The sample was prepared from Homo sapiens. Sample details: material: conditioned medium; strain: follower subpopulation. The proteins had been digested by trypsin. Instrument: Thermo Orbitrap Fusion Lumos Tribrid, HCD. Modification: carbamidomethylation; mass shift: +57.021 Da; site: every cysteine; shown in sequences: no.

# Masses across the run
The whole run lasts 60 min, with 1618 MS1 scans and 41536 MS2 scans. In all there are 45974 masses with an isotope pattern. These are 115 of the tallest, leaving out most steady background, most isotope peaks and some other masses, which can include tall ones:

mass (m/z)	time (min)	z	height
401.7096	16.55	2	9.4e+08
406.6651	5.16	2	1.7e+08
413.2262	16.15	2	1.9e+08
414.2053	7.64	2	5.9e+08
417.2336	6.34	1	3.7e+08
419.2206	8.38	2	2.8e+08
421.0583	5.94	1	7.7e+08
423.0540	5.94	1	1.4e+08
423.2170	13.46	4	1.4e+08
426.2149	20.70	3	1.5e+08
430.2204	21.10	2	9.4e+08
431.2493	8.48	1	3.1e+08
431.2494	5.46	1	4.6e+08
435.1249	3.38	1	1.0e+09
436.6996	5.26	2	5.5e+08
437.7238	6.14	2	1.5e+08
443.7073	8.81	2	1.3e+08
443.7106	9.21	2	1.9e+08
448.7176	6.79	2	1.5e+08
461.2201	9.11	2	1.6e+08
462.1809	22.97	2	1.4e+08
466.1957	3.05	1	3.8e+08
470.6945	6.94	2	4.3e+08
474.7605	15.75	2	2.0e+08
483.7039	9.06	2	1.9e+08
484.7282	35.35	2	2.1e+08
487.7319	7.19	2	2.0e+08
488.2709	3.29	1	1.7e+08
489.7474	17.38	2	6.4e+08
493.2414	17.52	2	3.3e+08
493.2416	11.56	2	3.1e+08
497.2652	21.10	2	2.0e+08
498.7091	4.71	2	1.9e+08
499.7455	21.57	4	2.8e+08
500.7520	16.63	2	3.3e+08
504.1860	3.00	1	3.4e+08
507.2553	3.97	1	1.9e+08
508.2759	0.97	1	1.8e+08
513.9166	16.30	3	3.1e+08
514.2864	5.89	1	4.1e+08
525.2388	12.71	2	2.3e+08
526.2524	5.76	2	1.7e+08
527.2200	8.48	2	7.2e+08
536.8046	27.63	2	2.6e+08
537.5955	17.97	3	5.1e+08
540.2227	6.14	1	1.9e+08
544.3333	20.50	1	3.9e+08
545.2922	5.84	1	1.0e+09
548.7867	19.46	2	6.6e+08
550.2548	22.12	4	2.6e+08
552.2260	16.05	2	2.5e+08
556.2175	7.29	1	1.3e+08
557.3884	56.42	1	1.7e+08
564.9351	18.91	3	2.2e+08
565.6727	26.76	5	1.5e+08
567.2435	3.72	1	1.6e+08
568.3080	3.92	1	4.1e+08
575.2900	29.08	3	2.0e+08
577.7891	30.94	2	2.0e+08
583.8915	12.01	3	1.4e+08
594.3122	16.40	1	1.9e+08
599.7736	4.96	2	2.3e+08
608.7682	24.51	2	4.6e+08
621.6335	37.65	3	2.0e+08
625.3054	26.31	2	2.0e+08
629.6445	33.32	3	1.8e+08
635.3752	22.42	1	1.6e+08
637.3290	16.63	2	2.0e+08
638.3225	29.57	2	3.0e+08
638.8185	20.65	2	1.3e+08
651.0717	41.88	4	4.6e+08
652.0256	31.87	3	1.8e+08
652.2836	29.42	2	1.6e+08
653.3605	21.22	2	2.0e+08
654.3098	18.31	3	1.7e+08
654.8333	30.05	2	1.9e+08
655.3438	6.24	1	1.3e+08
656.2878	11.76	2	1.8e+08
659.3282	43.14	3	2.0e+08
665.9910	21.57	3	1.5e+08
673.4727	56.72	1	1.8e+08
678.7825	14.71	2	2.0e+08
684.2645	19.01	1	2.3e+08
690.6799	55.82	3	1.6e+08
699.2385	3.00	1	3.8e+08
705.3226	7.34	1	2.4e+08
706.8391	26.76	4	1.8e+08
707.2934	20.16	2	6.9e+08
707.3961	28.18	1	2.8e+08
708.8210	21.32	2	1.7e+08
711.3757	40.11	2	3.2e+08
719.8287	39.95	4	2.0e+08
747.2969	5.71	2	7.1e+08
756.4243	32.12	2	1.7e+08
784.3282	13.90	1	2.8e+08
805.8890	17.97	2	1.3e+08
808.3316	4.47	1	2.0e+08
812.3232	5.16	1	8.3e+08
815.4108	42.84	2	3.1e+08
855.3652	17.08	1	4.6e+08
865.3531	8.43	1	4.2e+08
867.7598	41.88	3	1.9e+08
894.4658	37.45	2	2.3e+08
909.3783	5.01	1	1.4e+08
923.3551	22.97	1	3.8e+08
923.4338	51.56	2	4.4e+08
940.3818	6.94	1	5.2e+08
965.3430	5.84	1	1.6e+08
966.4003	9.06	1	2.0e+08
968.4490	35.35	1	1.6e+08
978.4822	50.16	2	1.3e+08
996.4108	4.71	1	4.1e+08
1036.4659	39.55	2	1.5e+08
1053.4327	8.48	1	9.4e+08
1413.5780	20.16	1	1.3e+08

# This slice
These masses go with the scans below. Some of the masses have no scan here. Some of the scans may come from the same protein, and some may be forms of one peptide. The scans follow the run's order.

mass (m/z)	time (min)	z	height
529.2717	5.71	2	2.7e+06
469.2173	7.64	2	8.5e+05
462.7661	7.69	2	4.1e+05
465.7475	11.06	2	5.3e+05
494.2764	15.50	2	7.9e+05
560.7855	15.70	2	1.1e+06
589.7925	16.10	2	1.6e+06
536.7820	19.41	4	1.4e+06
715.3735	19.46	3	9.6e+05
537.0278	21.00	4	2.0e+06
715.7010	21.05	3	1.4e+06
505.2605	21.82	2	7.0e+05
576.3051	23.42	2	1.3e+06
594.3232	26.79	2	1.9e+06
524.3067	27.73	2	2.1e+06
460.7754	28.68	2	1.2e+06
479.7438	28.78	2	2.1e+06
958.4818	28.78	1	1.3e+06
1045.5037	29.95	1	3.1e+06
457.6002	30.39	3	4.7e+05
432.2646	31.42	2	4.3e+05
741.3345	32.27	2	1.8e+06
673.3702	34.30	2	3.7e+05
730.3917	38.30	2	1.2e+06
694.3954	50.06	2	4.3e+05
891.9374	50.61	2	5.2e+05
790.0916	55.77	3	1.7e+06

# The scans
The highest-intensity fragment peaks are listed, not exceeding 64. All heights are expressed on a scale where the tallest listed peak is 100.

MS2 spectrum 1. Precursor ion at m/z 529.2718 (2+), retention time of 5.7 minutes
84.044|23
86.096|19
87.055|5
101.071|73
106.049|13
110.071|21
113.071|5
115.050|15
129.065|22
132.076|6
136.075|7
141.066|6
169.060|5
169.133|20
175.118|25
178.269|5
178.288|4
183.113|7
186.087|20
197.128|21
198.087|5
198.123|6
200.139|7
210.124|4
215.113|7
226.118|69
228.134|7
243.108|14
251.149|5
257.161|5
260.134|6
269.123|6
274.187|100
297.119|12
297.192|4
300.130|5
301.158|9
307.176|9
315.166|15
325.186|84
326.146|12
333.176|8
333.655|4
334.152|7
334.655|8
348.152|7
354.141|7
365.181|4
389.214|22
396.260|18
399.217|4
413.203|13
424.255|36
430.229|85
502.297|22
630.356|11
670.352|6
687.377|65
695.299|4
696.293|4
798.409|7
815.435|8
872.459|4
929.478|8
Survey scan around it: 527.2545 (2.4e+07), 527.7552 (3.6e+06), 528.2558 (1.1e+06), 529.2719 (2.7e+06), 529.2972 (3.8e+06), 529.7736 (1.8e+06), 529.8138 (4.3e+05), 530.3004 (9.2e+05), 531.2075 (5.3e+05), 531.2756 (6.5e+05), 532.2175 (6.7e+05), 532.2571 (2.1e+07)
Peptide call: GAGGQGQLDVR
Probability: 99%
Peak identities: 84.04 [immonium Q-NH3], 86.10 [immonium L/I], 87.06 [internal GG-CO], 101.07 [a2], 115.05 [internal GG], 129.07 [b2], 175.12 [y1], 186.09 [b3], 215.11 [a4], 243.11 [b4], 257.16 [y2-NH3], 274.19 [y2], 300.13 [internal GGQG], 354.14 [b5-NH3], 389.21 [y3], 399.22 [y7-H2O^2], 502.30 [y4], 630.36 [y5], 670.35 [y6-NH3], 687.38 [y6], 798.41 [y7-NH3], 815.44 [y7], 872.46 [y8], 929.48 [y9]

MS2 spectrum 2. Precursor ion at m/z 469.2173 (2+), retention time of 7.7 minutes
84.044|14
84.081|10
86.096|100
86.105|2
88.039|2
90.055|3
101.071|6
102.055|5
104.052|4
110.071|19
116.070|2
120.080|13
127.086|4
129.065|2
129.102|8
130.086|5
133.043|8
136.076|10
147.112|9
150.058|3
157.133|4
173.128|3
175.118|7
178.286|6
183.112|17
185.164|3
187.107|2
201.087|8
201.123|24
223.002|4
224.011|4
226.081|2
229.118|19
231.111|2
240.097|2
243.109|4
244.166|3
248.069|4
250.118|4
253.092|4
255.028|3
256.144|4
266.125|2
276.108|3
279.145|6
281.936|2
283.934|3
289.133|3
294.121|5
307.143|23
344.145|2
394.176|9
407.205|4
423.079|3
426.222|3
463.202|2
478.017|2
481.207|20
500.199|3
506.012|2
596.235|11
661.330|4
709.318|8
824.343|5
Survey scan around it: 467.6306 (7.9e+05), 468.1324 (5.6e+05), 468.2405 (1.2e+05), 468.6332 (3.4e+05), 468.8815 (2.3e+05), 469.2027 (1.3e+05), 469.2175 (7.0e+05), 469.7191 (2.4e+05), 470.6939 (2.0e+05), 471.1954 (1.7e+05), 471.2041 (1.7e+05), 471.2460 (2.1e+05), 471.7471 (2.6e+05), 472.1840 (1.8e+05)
Peptide call: LDLDSSCK
Probability: 99%
Peak identities: 84.08 [immonium K-NH3], 86.10 [immonium L/I], 88.04 [immonium D], 129.10 [y1-H2O], 130.09 [y1-NH3], 133.04 [immonium C(cam)], 147.11 [y1], 201.12 [a2], 229.12 [b2], 248.07 [internal SC], 289.13 [y2-H2O], 307.14 [y2], 344.15 [internal DLD], 394.18 [y3], 481.21 [y4], 596.24 [y5], 709.32 [y6], 824.34 [y7]

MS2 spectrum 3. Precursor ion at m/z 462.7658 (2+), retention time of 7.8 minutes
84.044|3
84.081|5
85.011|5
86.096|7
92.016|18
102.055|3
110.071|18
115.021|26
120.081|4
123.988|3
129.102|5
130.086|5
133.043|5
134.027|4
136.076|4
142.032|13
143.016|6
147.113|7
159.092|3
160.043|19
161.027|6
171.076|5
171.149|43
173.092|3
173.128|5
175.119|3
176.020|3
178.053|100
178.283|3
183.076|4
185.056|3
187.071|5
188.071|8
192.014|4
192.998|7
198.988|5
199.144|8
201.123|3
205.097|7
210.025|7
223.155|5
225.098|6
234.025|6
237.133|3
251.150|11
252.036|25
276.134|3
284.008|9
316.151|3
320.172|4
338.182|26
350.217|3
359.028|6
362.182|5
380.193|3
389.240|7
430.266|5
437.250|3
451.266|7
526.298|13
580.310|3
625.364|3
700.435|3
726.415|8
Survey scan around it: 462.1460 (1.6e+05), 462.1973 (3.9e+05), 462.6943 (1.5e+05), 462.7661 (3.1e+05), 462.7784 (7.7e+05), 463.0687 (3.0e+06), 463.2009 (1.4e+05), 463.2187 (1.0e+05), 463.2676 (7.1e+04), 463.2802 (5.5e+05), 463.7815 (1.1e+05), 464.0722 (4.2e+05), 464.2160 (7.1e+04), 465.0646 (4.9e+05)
Peptide call: SHILEGLR
Probability: 35%
Alternatives: none of these (confidence 65%)
Peak identities: 84.04 [immonium E-H2O], 86.10 [immonium L/I], 102.06 [immonium E], 110.07 [immonium H], 175.12 [y1], 225.10 [b2], 320.17 [b3-H2O], 338.18 [b3], 451.27 [b4], 580.31 [b5], 700.44 [y6]

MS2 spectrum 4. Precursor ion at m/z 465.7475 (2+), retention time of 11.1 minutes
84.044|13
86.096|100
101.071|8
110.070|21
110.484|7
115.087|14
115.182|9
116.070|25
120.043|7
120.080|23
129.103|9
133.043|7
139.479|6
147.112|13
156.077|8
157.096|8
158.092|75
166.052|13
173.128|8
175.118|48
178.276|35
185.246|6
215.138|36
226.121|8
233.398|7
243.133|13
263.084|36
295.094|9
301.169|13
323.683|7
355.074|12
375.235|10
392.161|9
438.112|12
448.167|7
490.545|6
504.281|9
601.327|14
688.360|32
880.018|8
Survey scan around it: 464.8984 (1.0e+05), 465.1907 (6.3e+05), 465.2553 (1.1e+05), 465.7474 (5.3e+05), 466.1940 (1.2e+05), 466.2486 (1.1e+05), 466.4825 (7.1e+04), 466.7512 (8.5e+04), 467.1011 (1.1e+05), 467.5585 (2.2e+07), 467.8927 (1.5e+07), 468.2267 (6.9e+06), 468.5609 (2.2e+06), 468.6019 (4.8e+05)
Peptide call: LESPESLR
Probability: 98%
Peak identities: 84.04 [immonium E-H2O], 86.10 [immonium L/I], 158.09 [y1-NH3], 175.12 [y1], 215.14 [a2], 243.13 [b2], 301.17 [y5^2], 375.24 [y3], 601.33 [y5], 688.36 [y6]

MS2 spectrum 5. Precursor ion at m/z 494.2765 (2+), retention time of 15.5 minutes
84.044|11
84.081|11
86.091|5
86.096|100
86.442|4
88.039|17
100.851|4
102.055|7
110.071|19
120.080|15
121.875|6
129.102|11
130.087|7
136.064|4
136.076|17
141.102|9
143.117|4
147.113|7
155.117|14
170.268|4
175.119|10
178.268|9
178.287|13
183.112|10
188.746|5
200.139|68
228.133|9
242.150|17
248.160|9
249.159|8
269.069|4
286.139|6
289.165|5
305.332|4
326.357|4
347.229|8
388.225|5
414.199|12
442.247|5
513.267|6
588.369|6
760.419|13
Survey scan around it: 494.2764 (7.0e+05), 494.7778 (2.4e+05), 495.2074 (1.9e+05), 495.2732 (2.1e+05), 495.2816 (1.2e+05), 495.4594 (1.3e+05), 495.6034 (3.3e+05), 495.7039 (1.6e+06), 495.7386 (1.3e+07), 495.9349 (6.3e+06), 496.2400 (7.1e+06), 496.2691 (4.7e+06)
Peptide call: NIGDLQVTK
Probability: 99%
Peak identities: 84.04 [immonium Q-NH3], 84.08 [immonium K-NH3], 86.10 [immonium L/I], 88.04 [immonium D], 129.10 [y1-H2O], 130.09 [y1-NH3], 147.11 [y1], 200.14 [a2], 228.13 [b2], 242.15 [internal LQ], 248.16 [y2], 286.14 [internal IGD], 347.23 [y3], 414.20 [internal GDLQ], 513.27 [b5], 588.37 [y5], 760.42 [y7]

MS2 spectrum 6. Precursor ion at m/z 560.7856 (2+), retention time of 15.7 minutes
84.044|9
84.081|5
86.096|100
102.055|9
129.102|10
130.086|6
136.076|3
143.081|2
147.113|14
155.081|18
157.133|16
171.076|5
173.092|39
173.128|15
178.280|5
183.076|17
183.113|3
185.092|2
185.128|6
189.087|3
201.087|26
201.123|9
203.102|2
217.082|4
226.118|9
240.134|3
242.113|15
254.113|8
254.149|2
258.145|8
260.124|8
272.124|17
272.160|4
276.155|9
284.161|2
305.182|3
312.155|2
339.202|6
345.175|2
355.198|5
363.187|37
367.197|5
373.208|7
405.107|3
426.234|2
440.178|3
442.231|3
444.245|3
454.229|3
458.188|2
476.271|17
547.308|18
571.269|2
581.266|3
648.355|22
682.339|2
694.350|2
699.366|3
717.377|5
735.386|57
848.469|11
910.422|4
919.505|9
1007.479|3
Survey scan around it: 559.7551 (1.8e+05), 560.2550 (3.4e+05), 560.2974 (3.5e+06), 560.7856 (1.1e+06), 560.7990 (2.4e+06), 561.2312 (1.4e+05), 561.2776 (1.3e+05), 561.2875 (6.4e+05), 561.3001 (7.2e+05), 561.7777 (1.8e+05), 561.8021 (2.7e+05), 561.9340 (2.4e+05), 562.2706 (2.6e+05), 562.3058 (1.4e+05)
Peptide call: IGSTCDLNLK
Probability: 30%
Alternatives: none of these (confidence 70%)
Peak identities: 84.08 [immonium K-NH3], 86.10 [immonium L/I], 129.10 [y1-H2O], 130.09 [y1-NH3], 147.11 [y1], 240.13 [b3-H2O], 258.15 [b3], 1007.48 [y9]

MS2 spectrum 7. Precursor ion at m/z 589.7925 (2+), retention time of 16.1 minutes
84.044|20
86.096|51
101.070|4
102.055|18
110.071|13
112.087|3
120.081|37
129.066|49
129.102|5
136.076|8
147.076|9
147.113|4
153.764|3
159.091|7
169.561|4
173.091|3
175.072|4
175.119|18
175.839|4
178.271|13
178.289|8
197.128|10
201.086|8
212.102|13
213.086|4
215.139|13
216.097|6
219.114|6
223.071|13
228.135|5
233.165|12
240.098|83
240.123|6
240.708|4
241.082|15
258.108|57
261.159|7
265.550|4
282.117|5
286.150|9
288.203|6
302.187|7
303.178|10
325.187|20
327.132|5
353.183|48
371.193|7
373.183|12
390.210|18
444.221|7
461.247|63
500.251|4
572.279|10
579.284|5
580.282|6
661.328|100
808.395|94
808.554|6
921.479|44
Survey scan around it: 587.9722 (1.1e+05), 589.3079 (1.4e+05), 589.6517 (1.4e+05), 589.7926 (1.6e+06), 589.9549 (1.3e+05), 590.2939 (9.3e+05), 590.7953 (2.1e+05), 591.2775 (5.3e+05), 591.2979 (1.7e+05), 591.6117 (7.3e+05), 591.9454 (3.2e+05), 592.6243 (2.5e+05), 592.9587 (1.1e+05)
Peptide call: EQLFAEASGAR
Probability: 99%
Peak identities: 84.04 [immonium E-H2O], 86.10 [immonium L/I], 101.07 [immonium Q], 102.06 [a1], 112.09 [immonium R-NH3], 120.08 [immonium F], 129.07 [internal GA], 173.09 [internal AE-CO], 175.12 [y1], 201.09 [internal AE], 216.10 [internal ASG], 219.11 [internal FA], 233.17 [internal LF-CO], 240.10 [b2-H2O], 241.08 [b2-NH3], 258.11 [b2], 261.16 [internal LF], 286.15 [y3-NH3], 303.18 [y3], 353.18 [b3-H2O], 371.19 [b3], 373.18 [y4-NH3], 390.21 [y4], 444.22 [y5-NH3], 461.25 [y5], 500.25 [b4-H2O], 661.33 [y7], 808.40 [y8], 921.48 [y9]

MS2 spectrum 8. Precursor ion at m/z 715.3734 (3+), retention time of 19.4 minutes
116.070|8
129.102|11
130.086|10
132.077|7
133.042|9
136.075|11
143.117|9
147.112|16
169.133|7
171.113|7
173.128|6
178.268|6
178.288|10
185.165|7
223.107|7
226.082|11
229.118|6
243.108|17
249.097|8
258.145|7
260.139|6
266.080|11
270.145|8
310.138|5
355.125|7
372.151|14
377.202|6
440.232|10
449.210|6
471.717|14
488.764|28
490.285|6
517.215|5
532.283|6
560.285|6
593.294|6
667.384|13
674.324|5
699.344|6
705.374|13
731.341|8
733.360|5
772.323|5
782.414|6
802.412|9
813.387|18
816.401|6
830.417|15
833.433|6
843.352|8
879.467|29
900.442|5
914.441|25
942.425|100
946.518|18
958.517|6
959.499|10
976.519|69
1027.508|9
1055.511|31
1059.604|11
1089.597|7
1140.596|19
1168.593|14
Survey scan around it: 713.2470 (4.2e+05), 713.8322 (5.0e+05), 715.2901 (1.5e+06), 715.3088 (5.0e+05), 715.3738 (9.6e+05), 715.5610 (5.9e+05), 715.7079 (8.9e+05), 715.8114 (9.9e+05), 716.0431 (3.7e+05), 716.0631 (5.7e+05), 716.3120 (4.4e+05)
Peptide call: VANREENEILPPDHLNGVK
Probability: 99%
Peak identities: 129.10 [y1-H2O], 130.09 [y1-NH3], 143.12 [a2], 147.11 [y1], 171.11 [b2], 310.14 [internal PPD], 440.23 [y8^2], 471.72 [b8^2], 488.76 [y9^2], 560.29 [internal PPDHL], 667.38 [y6], 674.32 [internal PPDHLN], 699.34 [b6], 782.41 [y7], 813.39 [b7], 879.47 [y8], 942.43 [b8], 958.52 [y9-H2O], 959.50 [y9-NH3], 976.52 [y9], 1027.51 [a9], 1055.51 [b9], 1089.60 [y10], 1140.60 [a10], 1168.59 [b10]

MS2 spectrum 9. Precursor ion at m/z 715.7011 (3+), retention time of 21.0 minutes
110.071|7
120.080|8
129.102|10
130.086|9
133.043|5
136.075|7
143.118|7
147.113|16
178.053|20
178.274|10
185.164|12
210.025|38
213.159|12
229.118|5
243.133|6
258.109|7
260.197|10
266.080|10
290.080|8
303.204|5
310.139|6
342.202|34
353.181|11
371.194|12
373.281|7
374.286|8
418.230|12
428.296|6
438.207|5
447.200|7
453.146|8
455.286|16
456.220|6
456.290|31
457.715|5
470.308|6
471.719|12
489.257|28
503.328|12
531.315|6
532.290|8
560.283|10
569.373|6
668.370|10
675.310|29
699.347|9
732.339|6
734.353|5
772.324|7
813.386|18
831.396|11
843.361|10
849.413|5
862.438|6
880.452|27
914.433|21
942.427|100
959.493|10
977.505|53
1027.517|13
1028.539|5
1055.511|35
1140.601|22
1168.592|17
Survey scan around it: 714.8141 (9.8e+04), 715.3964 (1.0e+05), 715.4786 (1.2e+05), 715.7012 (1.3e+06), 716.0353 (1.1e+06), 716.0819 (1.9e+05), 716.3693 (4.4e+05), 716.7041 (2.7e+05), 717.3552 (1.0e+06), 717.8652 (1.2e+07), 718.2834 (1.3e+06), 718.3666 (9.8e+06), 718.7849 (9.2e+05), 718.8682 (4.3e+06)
Relative to scan 8, this peptide measures about 0.98 Da heavier. Recurring here: that scan's b6, b7, b8, b8^2, b9, b10 and y1. Shifted by that mass, divided by the ion's charge: scan 8's y6 to 668.37, y8 to 880.45, y9 to 977.51, y9^2 to 489.26.
Peptide call: VANREENEILPPDHLN[Deamidated]GVK
Probability: 98%
Peak identities: 110.07 [immonium H], 129.10 [y1-H2O], 130.09 [y1-NH3], 143.12 [a2], 147.11 [y1], 229.12 [internal LN[Deamidated]], 243.13 [internal EI], 303.20 [y3], 310.14 [internal PPD], 418.23 [y4], 447.20 [internal PPDH], 471.72 [b8^2], 489.26 [y9^2], 531.32 [y5], 560.28 [internal PPDHL], 668.37 [y6], 675.31 [internal PPDHLN[Deamidated]], 699.35 [b6], 813.39 [b7], 862.44 [y8-H2O], 880.45 [y8], 914.43 [a8], 942.43 [b8], 959.49 [y9-H2O], 977.51 [y9], 1027.52 [a9], 1055.51 [b9], 1140.60 [a10], 1168.59 [b10]

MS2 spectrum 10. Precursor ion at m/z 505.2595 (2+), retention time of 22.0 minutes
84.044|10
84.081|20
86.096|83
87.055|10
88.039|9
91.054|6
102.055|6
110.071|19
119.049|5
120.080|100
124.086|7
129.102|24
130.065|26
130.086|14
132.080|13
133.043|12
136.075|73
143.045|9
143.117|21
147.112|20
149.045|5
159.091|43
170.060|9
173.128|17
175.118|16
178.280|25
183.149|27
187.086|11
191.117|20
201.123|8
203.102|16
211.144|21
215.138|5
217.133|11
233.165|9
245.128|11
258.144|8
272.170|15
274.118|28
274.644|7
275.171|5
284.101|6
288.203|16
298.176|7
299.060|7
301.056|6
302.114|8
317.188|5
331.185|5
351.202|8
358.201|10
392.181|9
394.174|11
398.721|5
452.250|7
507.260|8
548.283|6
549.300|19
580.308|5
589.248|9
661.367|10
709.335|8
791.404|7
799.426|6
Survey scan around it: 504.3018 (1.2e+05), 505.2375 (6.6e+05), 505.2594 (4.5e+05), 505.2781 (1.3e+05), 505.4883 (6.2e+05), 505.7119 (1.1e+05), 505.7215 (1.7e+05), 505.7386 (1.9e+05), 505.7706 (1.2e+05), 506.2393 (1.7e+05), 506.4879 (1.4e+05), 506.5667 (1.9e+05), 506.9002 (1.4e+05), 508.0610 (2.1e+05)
Peptide call: AFGNILSCK
Probability: 65%
Alternatives: none of these (confidence 35%)
Peak identities: 84.08 [immonium K-NH3], 86.10 [immonium L/I], 87.06 [immonium N], 120.08 [immonium F], 129.10 [y1-H2O], 130.09 [y1-NH3], 133.04 [immonium C(cam)], 147.11 [y1], 191.12 [a2], 245.13 [y4-H2O^2], 394.17 [y3], 507.26 [y4], 791.40 [y7]

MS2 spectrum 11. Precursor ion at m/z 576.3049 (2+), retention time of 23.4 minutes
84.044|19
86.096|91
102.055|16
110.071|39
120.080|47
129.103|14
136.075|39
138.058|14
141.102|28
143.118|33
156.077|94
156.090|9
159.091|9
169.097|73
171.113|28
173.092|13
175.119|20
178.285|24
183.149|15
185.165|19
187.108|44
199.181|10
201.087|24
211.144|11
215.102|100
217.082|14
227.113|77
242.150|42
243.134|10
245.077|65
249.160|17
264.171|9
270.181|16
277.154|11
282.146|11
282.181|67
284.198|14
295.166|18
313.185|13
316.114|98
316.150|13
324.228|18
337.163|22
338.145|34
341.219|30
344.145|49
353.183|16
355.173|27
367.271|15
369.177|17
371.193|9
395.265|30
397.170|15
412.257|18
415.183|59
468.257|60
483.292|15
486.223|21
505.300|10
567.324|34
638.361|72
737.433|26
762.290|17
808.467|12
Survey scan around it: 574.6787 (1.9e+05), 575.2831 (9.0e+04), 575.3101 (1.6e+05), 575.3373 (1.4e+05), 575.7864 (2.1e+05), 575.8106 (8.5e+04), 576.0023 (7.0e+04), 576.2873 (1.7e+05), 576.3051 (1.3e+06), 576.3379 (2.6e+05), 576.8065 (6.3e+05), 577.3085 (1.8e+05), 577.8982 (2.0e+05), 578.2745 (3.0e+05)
Peptide call: VDEAVAVLQAH
Probability: 99%
Peak identities: 84.04 [immonium E-H2O], 86.10 [immonium L/I], 102.06 [immonium E], 110.07 [immonium H], 143.12 [internal AV-CO], 156.08 [y1], 171.11 [internal AV], 173.09 [internal EA-CO], 187.11 [a2], 201.09 [internal EA], 215.10 [b2], 217.08 [internal DE-CO], 227.11 [y2], 242.15 [internal LQ], 245.08 [internal DE], 270.18 [internal VAV], 284.20 [internal AVL], 313.19 [internal LQA], 316.11 [internal DEA], 316.15 [a3], 337.16 [y3-H2O], 338.15 [y3-NH3], 341.22 [internal VLQ], 344.15 [b3], 355.17 [y3], 371.19 [internal EAVA], 397.17 [b4-H2O], 412.26 [internal AVLQ], 415.18 [b4], 468.26 [y4], 567.32 [y5], 638.36 [y6], 737.43 [y7], 808.47 [y8]

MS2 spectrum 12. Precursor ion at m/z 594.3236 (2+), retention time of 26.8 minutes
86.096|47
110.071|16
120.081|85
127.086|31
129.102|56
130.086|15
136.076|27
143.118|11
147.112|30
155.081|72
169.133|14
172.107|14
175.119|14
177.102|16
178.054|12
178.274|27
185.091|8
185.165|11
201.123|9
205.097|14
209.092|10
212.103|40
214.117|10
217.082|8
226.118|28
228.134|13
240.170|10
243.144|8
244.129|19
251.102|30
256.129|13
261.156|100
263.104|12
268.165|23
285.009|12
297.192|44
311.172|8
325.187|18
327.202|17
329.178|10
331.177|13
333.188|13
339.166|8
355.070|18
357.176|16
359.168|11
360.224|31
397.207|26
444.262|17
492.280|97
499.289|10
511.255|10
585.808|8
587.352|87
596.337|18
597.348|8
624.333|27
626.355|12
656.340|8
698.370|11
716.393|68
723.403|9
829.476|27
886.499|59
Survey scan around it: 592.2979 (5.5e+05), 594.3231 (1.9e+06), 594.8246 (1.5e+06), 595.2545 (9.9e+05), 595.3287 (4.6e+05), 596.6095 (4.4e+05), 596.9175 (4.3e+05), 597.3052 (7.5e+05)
Peptide call: FGPGLEGGLVNK
Probability: 99%
Peak identities: 86.10 [immonium L/I], 120.08 [immonium F], 127.09 [internal GP-CO], 129.10 [y1-H2O], 130.09 [y1-NH3], 147.11 [y1], 155.08 [internal GP], 177.10 [a2], 205.10 [b2], 212.10 [internal GPG], 214.12 [internal VN], 228.13 [internal GGL], 243.14 [y2-H2O], 244.13 [y2-NH3], 261.16 [y2], 268.17 [internal PGL], 325.19 [internal GPGL], 327.20 [internal LVN], 331.18 [a4], 357.18 [internal GLEG], 359.17 [b4], 360.22 [y3], 397.21 [internal PGLE], 492.28 [y10^2], 585.81 [parent-NH3^2], 587.35 [y6], 716.39 [y7], 829.48 [y8], 886.50 [y9]

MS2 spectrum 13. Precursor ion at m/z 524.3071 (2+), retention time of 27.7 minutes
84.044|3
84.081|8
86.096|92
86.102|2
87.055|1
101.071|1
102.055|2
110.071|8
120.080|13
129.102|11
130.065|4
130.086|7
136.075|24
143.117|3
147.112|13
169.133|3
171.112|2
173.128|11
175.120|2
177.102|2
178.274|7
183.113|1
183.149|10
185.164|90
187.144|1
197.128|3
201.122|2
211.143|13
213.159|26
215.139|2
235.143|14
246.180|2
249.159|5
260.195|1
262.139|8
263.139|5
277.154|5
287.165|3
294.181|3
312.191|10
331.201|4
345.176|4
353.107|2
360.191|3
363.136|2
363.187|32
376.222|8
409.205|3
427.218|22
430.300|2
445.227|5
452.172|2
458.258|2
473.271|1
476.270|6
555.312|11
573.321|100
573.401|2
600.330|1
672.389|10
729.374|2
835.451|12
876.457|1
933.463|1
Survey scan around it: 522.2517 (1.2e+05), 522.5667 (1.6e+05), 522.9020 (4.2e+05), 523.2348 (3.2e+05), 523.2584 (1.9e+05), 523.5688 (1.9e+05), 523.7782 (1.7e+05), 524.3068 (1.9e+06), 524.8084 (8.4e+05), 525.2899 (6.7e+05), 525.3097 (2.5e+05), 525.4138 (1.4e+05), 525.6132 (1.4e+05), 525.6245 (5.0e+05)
Peptide call: VIYVPLTDK
Probability: 99%
Peak identities: 84.08 [immonium K-NH3], 86.10 [immonium L/I], 129.10 [y1-H2O], 130.09 [y1-NH3], 136.08 [immonium Y], 147.11 [y1], 169.13 [internal VP-CO], 183.15 [internal PL-CO], 185.16 [a2], 187.14 [internal LT-CO], 197.13 [internal VP], 211.14 [internal PL], 213.16 [b2], 215.14 [internal LT], 235.14 [internal YV-CO], 249.16 [internal IY-CO], 262.14 [y2], 263.14 [internal YV], 277.15 [internal IY], 287.17 [y5^2], 294.18 [internal PLT-H2O], 312.19 [internal PLT], 345.18 [y3-H2O], 360.19 [internal YVP], 363.19 [y3], 376.22 [b3], 427.22 [internal PLTD], 458.26 [y4-H2O], 473.27 [internal IYVP], 476.27 [y4], 555.31 [y5-H2O], 573.32 [y5], 672.39 [y6], 835.45 [y7]

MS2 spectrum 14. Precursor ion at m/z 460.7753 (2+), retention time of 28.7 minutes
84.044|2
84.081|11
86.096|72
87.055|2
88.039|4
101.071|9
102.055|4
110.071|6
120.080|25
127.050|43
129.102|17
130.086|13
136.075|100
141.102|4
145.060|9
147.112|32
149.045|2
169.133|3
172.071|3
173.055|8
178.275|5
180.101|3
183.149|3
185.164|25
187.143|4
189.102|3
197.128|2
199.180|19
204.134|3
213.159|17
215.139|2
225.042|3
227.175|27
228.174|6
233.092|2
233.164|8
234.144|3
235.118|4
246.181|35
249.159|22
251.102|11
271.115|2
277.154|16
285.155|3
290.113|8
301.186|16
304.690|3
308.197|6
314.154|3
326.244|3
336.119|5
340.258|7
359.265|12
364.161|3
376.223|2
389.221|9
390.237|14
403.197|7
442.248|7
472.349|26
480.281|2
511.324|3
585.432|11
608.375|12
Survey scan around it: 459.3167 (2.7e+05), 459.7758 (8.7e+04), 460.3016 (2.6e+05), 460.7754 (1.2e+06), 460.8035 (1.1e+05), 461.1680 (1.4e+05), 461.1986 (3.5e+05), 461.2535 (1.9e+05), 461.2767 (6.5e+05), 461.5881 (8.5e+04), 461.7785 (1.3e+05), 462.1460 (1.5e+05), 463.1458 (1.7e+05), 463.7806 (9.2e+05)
Peptide call: GDYILIVK
Probability: 99%
Peak identities: 84.08 [immonium K-NH3], 86.10 [immonium L/I], 88.04 [immonium D], 129.10 [y1-H2O], 130.09 [y1-NH3], 136.08 [immonium Y], 145.06 [a2], 147.11 [y1], 173.06 [b2], 185.16 [internal IV-CO], 199.18 [internal IL-CO], 213.16 [internal IV], 227.18 [internal IL], 246.18 [y2], 249.16 [internal YI-CO], 277.15 [internal YI], 326.24 [internal LIV], 336.12 [b3], 340.26 [internal ILI], 359.27 [y3], 390.24 [internal YIL], 472.35 [y4], 585.43 [y5]

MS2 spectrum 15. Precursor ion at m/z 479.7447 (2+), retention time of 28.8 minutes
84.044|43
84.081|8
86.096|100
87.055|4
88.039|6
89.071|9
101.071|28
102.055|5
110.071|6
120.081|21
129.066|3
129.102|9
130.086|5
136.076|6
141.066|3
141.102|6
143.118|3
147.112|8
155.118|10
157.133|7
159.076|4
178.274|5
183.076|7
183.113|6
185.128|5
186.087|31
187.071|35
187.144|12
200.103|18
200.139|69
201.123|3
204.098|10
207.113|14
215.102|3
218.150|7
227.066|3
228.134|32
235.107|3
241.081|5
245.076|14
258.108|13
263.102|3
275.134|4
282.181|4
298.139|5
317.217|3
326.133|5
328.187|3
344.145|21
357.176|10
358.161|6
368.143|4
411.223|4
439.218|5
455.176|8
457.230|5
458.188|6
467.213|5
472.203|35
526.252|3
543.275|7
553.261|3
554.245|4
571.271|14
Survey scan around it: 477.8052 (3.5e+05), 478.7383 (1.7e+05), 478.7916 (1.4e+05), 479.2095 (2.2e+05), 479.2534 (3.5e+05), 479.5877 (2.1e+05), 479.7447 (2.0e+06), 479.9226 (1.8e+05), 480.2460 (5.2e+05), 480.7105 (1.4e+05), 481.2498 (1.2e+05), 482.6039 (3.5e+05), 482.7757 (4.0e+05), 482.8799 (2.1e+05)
Peptide call: NIEDVIAQG
Probability: 99%
Peak identities: 84.04 [immonium E-H2O], 86.10 [immonium L/I], 87.06 [a1], 88.04 [immonium D], 101.07 [immonium Q], 102.06 [immonium E], 157.13 [internal IA-CO], 185.13 [internal IA], 186.09 [y2-H2O], 187.07 [y2-NH3], 200.10 [internal AQ], 200.14 [a2], 204.10 [y2], 215.10 [internal DV], 227.07 [internal ED-H2O], 228.13 [b2], 245.08 [internal ED], 258.11 [y3-NH3], 275.13 [y3], 326.13 [internal EDV-H2O], 328.19 [internal DVI], 344.15 [internal EDV], 357.18 [b3], 358.16 [internal IED], 455.18 [b4-NH3], 457.23 [internal IEDV], 472.20 [b4], 543.28 [a5], 553.26 [b5-H2O], 554.25 [b5-NH3], 571.27 [b5]

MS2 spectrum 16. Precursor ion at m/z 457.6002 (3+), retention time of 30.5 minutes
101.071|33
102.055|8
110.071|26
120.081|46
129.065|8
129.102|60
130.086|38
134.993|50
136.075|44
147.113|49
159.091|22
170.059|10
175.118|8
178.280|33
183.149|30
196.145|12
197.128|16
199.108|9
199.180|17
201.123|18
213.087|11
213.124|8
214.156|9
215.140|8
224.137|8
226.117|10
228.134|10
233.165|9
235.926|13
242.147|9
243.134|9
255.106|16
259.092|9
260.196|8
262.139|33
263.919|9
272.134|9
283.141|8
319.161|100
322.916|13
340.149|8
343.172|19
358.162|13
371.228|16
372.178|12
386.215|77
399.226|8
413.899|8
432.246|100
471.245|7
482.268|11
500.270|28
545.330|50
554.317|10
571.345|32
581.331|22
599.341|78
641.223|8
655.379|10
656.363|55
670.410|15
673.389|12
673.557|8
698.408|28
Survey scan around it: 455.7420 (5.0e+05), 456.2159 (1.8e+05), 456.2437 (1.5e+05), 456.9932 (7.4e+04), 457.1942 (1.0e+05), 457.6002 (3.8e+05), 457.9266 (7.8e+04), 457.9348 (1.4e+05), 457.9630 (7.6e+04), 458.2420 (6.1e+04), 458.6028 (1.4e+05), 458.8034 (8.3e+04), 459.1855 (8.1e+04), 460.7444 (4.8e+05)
Peptide call: KLEEVVQILGDK
Probability: 99%
Peak identities: 101.07 [immonium Q], 102.06 [immonium E], 129.10 [y1-H2O], 130.09 [y1-NH3], 147.11 [y1], 215.14 [internal LE-CO], 228.13 [internal VQ], 243.13 [internal LE], 259.09 [internal EE], 262.14 [y2], 319.16 [y3], 340.15 [internal EEV-H2O], 358.16 [internal EEV], 371.23 [b3], 372.18 [internal LEE], 399.23 [internal ILGD], 432.25 [y4], 471.25 [internal LEEV], 500.27 [b4], 545.33 [y5], 571.35 [a5], 581.33 [b5-H2O], 599.34 [b5], 655.38 [y6-H2O], 656.36 [y6-NH3], 670.41 [a6], 673.39 [y6], 698.41 [b6]

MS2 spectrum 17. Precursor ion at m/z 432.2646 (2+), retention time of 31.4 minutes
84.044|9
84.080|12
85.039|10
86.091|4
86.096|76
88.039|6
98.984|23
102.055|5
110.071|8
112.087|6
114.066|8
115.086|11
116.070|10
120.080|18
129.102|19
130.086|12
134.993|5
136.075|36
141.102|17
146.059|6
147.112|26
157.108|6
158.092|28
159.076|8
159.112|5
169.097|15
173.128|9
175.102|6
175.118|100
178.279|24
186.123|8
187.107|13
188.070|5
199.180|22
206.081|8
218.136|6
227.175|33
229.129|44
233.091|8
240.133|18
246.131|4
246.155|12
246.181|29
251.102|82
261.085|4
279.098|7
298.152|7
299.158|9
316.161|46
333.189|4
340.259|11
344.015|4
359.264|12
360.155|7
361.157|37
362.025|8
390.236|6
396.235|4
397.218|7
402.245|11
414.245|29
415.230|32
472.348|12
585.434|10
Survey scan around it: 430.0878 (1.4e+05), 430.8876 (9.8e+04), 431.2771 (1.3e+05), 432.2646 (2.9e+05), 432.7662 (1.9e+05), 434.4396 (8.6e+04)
Compared with scan 14, the neutral mass is about 57.02 Da lighter. The peaks in common include scan 14's y1, y2, y3, y4 and y5. Shifted by that mass: that scan's b3 to 279.10 (b2 here).
Peptide call: DYILIVK
Probability: 80%
Alternatives: none of these (confidence 20%)
Peak identities: 84.08 [immonium K-NH3], 86.10 [immonium L/I], 88.04 [a1], 129.10 [y1-H2O], 130.09 [y1-NH3], 136.08 [immonium Y], 147.11 [y1], 246.18 [y2], 251.10 [a2], 261.09 [b2-H2O], 279.10 [b2], 340.26 [internal ILI], 359.26 [y3], 390.24 [internal YIL], 472.35 [y4], 585.43 [y5]

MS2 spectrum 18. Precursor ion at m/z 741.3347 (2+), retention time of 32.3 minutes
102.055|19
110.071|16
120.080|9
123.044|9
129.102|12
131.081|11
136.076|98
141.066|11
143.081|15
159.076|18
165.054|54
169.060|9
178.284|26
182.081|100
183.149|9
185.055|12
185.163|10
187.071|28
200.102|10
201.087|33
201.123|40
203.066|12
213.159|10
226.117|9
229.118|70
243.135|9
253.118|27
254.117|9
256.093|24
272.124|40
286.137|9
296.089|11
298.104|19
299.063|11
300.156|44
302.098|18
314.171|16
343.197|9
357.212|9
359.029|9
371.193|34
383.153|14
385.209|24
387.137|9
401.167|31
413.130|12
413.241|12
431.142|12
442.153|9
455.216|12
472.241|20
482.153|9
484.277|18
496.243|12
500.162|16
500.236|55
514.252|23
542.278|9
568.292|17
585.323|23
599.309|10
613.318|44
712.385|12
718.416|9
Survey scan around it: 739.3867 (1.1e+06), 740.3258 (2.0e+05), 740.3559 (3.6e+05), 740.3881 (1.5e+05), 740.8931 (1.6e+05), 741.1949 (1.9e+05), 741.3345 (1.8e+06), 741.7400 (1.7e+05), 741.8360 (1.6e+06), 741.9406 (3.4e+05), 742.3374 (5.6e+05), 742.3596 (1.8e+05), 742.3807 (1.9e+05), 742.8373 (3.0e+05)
Peptide call: VEAAEIVEGEDSAY
Probability: 99%
Peak identities: 102.06 [immonium E], 136.08 [immonium Y], 182.08 [y1], 201.12 [a2], 229.12 [b2], 253.12 [y2], 272.12 [internal EAA], 286.14 [internal VEG], 300.16 [b3], 302.10 [internal GED], 314.17 [internal AEI], 343.20 [a4], 371.19 [b4], 385.21 [internal AAEI], 401.17 [internal EAAE], 413.24 [internal AEIV], 431.14 [internal EGED], 472.24 [a5], 500.24 [b5], 585.32 [a6], 613.32 [b6], 712.39 [b7]

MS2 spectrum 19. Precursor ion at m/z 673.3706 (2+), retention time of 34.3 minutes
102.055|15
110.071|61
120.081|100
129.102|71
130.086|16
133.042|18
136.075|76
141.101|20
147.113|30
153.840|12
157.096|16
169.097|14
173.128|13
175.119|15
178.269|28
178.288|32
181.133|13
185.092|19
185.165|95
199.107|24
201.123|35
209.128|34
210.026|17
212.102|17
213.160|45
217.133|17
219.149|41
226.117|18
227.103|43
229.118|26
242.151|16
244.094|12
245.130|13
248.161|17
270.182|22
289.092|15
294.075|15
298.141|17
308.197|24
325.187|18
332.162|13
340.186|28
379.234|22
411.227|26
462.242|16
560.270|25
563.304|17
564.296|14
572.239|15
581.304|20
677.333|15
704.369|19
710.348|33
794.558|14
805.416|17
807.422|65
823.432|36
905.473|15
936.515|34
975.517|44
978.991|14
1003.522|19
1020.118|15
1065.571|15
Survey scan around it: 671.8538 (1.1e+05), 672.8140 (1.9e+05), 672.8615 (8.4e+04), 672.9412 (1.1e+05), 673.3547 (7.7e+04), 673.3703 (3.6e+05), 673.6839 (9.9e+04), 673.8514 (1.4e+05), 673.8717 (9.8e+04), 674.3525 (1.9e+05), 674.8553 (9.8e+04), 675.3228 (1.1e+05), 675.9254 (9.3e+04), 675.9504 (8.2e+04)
Peptide call: LVGTPAPFSIDTK
Probability: 99%
Peak identities: 120.08 [immonium F], 129.10 [y1-H2O], 130.09 [y1-NH3], 147.11 [y1], 185.17 [a2], 213.16 [b2], 248.16 [y2], 270.18 [b3], 332.16 [internal PFS], 560.27 [internal PFSID], 563.30 [y5], 807.42 [y7], 975.52 [y9]

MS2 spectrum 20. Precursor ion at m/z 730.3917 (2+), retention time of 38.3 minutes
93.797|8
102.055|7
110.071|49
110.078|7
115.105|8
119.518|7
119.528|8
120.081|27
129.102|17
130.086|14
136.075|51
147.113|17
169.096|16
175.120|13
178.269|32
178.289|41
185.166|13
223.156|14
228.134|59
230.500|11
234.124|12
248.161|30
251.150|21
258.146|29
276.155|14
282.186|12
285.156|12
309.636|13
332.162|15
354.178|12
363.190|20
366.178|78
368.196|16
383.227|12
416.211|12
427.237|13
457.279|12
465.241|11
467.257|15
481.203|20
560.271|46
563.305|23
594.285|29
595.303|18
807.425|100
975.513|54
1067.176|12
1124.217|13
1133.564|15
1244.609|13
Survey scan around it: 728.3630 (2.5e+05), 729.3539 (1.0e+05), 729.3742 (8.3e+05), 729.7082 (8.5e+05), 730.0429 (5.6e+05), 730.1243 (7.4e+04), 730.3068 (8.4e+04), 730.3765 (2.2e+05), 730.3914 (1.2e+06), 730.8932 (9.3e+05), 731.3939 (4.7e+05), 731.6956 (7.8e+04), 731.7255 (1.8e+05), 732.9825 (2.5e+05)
Against scan 19, this peptide measures about 114.04 Da heavier. Shared peaks include scan 19's y1, y2, y5, y7 and y9.
Peptide call: GGLVGTPAPFSIDTK
Probability: 99%
Peak identities: 120.08 [immonium F], 129.10 [y1-H2O], 130.09 [y1-NH3], 147.11 [y1], 228.13 [b3], 248.16 [y2], 258.15 [internal VGT], 332.16 [internal PFS], 363.19 [y3], 467.26 [b6-H2O], 560.27 [internal PFSID], 563.31 [y5], 807.43 [y7], 975.51 [y9]

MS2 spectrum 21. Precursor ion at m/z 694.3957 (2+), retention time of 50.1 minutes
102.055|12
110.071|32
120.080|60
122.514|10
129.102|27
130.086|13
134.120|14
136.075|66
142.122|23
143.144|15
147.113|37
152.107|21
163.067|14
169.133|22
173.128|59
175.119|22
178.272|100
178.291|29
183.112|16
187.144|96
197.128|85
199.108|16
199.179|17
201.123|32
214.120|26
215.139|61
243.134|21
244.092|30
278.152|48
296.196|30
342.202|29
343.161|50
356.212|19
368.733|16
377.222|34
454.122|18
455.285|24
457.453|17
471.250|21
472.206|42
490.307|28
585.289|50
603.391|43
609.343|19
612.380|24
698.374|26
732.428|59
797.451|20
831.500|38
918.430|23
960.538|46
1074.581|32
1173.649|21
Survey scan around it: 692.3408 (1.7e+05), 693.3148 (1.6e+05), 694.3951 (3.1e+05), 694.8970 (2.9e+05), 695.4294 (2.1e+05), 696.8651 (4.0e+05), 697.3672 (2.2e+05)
Peptide call: ITVNEVELLVMK
Probability: 99%
Peak identities: 102.06 [immonium E], 129.10 [y1-H2O], 130.09 [y1-NH3], 147.11 [y1], 187.14 [a2], 197.13 [b2-H2O], 215.14 [b2], 278.15 [y2], 296.20 [b3-H2O], 342.20 [internal VEL], 343.16 [internal VNE], 377.22 [y3], 455.29 [internal VELL], 472.21 [internal NEVE], 490.31 [y4], 603.39 [y5], 732.43 [y6], 831.50 [y7], 960.54 [y8], 1074.58 [y9], 1173.65 [y10]

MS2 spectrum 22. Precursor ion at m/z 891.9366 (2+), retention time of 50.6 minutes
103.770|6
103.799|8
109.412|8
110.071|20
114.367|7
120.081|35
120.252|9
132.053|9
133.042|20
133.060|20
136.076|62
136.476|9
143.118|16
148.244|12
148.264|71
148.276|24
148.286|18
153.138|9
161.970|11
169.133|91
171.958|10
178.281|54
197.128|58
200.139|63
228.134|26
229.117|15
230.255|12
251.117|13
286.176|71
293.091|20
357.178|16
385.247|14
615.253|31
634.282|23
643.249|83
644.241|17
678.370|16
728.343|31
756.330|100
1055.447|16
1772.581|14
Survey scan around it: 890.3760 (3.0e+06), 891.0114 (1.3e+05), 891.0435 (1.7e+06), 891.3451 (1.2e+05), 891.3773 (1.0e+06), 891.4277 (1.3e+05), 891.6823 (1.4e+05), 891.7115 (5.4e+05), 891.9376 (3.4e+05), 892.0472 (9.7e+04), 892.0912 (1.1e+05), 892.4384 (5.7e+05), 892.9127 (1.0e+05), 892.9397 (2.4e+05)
Peptide call: FNDEHIPDSPFVVPVA
Probability: 90%
Peak identities: 110.07 [immonium H], 120.08 [immonium F], 286.18 [y3], 385.25 [y4], 615.25 [a5], 643.25 [b5], 728.34 [a6], 756.33 [b6], 1055.45 [b9]

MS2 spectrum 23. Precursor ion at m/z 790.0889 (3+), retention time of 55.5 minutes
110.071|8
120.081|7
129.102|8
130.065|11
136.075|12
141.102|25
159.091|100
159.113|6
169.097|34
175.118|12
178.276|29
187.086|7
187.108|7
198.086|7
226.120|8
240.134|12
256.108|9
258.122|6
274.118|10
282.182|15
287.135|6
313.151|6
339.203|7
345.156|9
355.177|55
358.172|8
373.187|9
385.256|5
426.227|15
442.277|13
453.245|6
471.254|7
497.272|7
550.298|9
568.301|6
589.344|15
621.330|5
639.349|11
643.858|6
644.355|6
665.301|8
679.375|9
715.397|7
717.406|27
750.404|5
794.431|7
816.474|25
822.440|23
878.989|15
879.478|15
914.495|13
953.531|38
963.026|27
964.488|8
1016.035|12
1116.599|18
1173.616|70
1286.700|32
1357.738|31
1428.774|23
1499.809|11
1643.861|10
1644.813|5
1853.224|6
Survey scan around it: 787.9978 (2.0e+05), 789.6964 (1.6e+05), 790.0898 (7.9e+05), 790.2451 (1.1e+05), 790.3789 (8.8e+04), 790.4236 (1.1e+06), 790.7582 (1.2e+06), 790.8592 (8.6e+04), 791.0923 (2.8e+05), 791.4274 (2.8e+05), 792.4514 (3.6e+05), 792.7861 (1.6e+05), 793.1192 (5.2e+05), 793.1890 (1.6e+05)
Peptide call: VSWAPALGSAAALGYHVQFGPLR
Probability: 99%
Peak identities: 110.07 [immonium H], 120.08 [immonium F], 136.08 [immonium Y], 159.09 [immonium W], 159.11 [a2], 169.10 [b2-H2O], 175.12 [y1], 187.11 [b2], 240.13 [internal APA], 256.11 [internal SW-H2O], 258.12 [internal WA], 274.12 [internal SW], 282.18 [internal PAL], 287.14 [internal GSAA], 339.20 [internal PALG], 345.16 [internal SWA], 355.18 [b3-H2O], 373.19 [b3], 385.26 [y3], 442.28 [y4], 497.27 [internal PALGSA], 589.34 [y5], 643.86 [y11^2], 644.36 [y11^2 iso1], 679.38 [y12^2], 717.41 [y6], 750.40 [y14^2], 816.47 [y7], 822.44 [y16^2], 878.99 [y17^2], 914.50 [y18^2], 953.53 [y8], 963.03 [y19^2], 1116.60 [y9], 1173.62 [y10], 1286.70 [y11], 1357.74 [y12], 1428.77 [y13], 1499.81 [y14], 1643.86 [y16]

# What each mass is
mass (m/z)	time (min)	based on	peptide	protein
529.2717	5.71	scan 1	GAGGQGQLDVR	FLNC
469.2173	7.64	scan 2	LDLDSSCK	STIP1
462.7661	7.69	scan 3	SHILEGLR (only a guess)	NCKAP5, if the peptide is right
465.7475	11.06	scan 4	LESPESLR	PABPC1 (or a close relative)
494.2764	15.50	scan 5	NIGDLQVTK	PSMD13
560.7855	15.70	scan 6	IGSTCDLNLK (only a guess)	FLNC, if the peptide is right
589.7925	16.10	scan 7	EQLFAEASGAR	VWA1
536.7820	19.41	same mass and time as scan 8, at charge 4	VANREENEILPPDHLNGVK	SDF4
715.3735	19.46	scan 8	VANREENEILPPDHLNGVK	SDF4
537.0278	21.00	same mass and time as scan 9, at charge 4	VANREENEILPPDHLN[Deamidated]GVK	SDF4
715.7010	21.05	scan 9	VANREENEILPPDHLN[Deamidated]GVK	SDF4
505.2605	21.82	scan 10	AFGNILSCK (uncertain)	PABPC1 (or a close relative), if the peptide is right
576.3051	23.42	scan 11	VDEAVAVLQAH	PABPC1 (or a close relative)
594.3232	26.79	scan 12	FGPGLEGGLVNK	FLNC
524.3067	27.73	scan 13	VIYVPLTDK	PCMT1
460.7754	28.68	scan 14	GDYILIVK	FLNC
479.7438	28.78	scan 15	NIEDVIAQG	RPLP2
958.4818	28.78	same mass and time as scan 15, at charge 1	NIEDVIAQG	RPLP2
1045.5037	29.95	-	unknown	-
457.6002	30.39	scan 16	KLEEVVQILGDK	ITPA
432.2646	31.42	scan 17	DYILIVK (uncertain)	FLNC, if the peptide is right
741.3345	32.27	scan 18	VEAAEIVEGEDSAY	FLNC
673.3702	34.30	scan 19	LVGTPAPFSIDTK	FLNC
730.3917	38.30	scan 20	GGLVGTPAPFSIDTK	FLNC
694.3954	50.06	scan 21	ITVNEVELLVMK	PSMD13
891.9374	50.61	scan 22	FNDEHIPDSPFVVPVA	FLNC
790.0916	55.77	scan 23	VSWAPALGSAAALGYHVQFGPLR	VWA1

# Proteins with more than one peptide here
- Scans 1, 12, 14, 18, 19, 20 and 22: 7 peptides of Filamin-C (FLNC, Q14315). These scans cover residues 992-1002, 1074-1088, 1356-1367, 2261-2274, 2387-2402 and 2702-2709 of its 2725 residues. Scans 6 and 17 may belong here too.
- Scans 4 and 11: 2 peptides of Polyadenylate-binding protein 1 (PABPC1, P11940). These scans cover residues 597-604 and 607-617 of its 636 residues. Each could also come from a close relative. Scan 10 may belong here too.
- Scans 5 and 21: 2 peptides of 26S proteasome non-ATPase regulatory subunit 13 (PSMD13, Q9UNM6). These scans cover residues 124-132 and 302-313 of its 376 residues.
- Scans 7 and 23: 2 peptides of von Willebrand factor A domain-containing protein 1 (VWA1, Q6PCB0). These scans cover residues 122-132 and 350-372 of its 445 residues.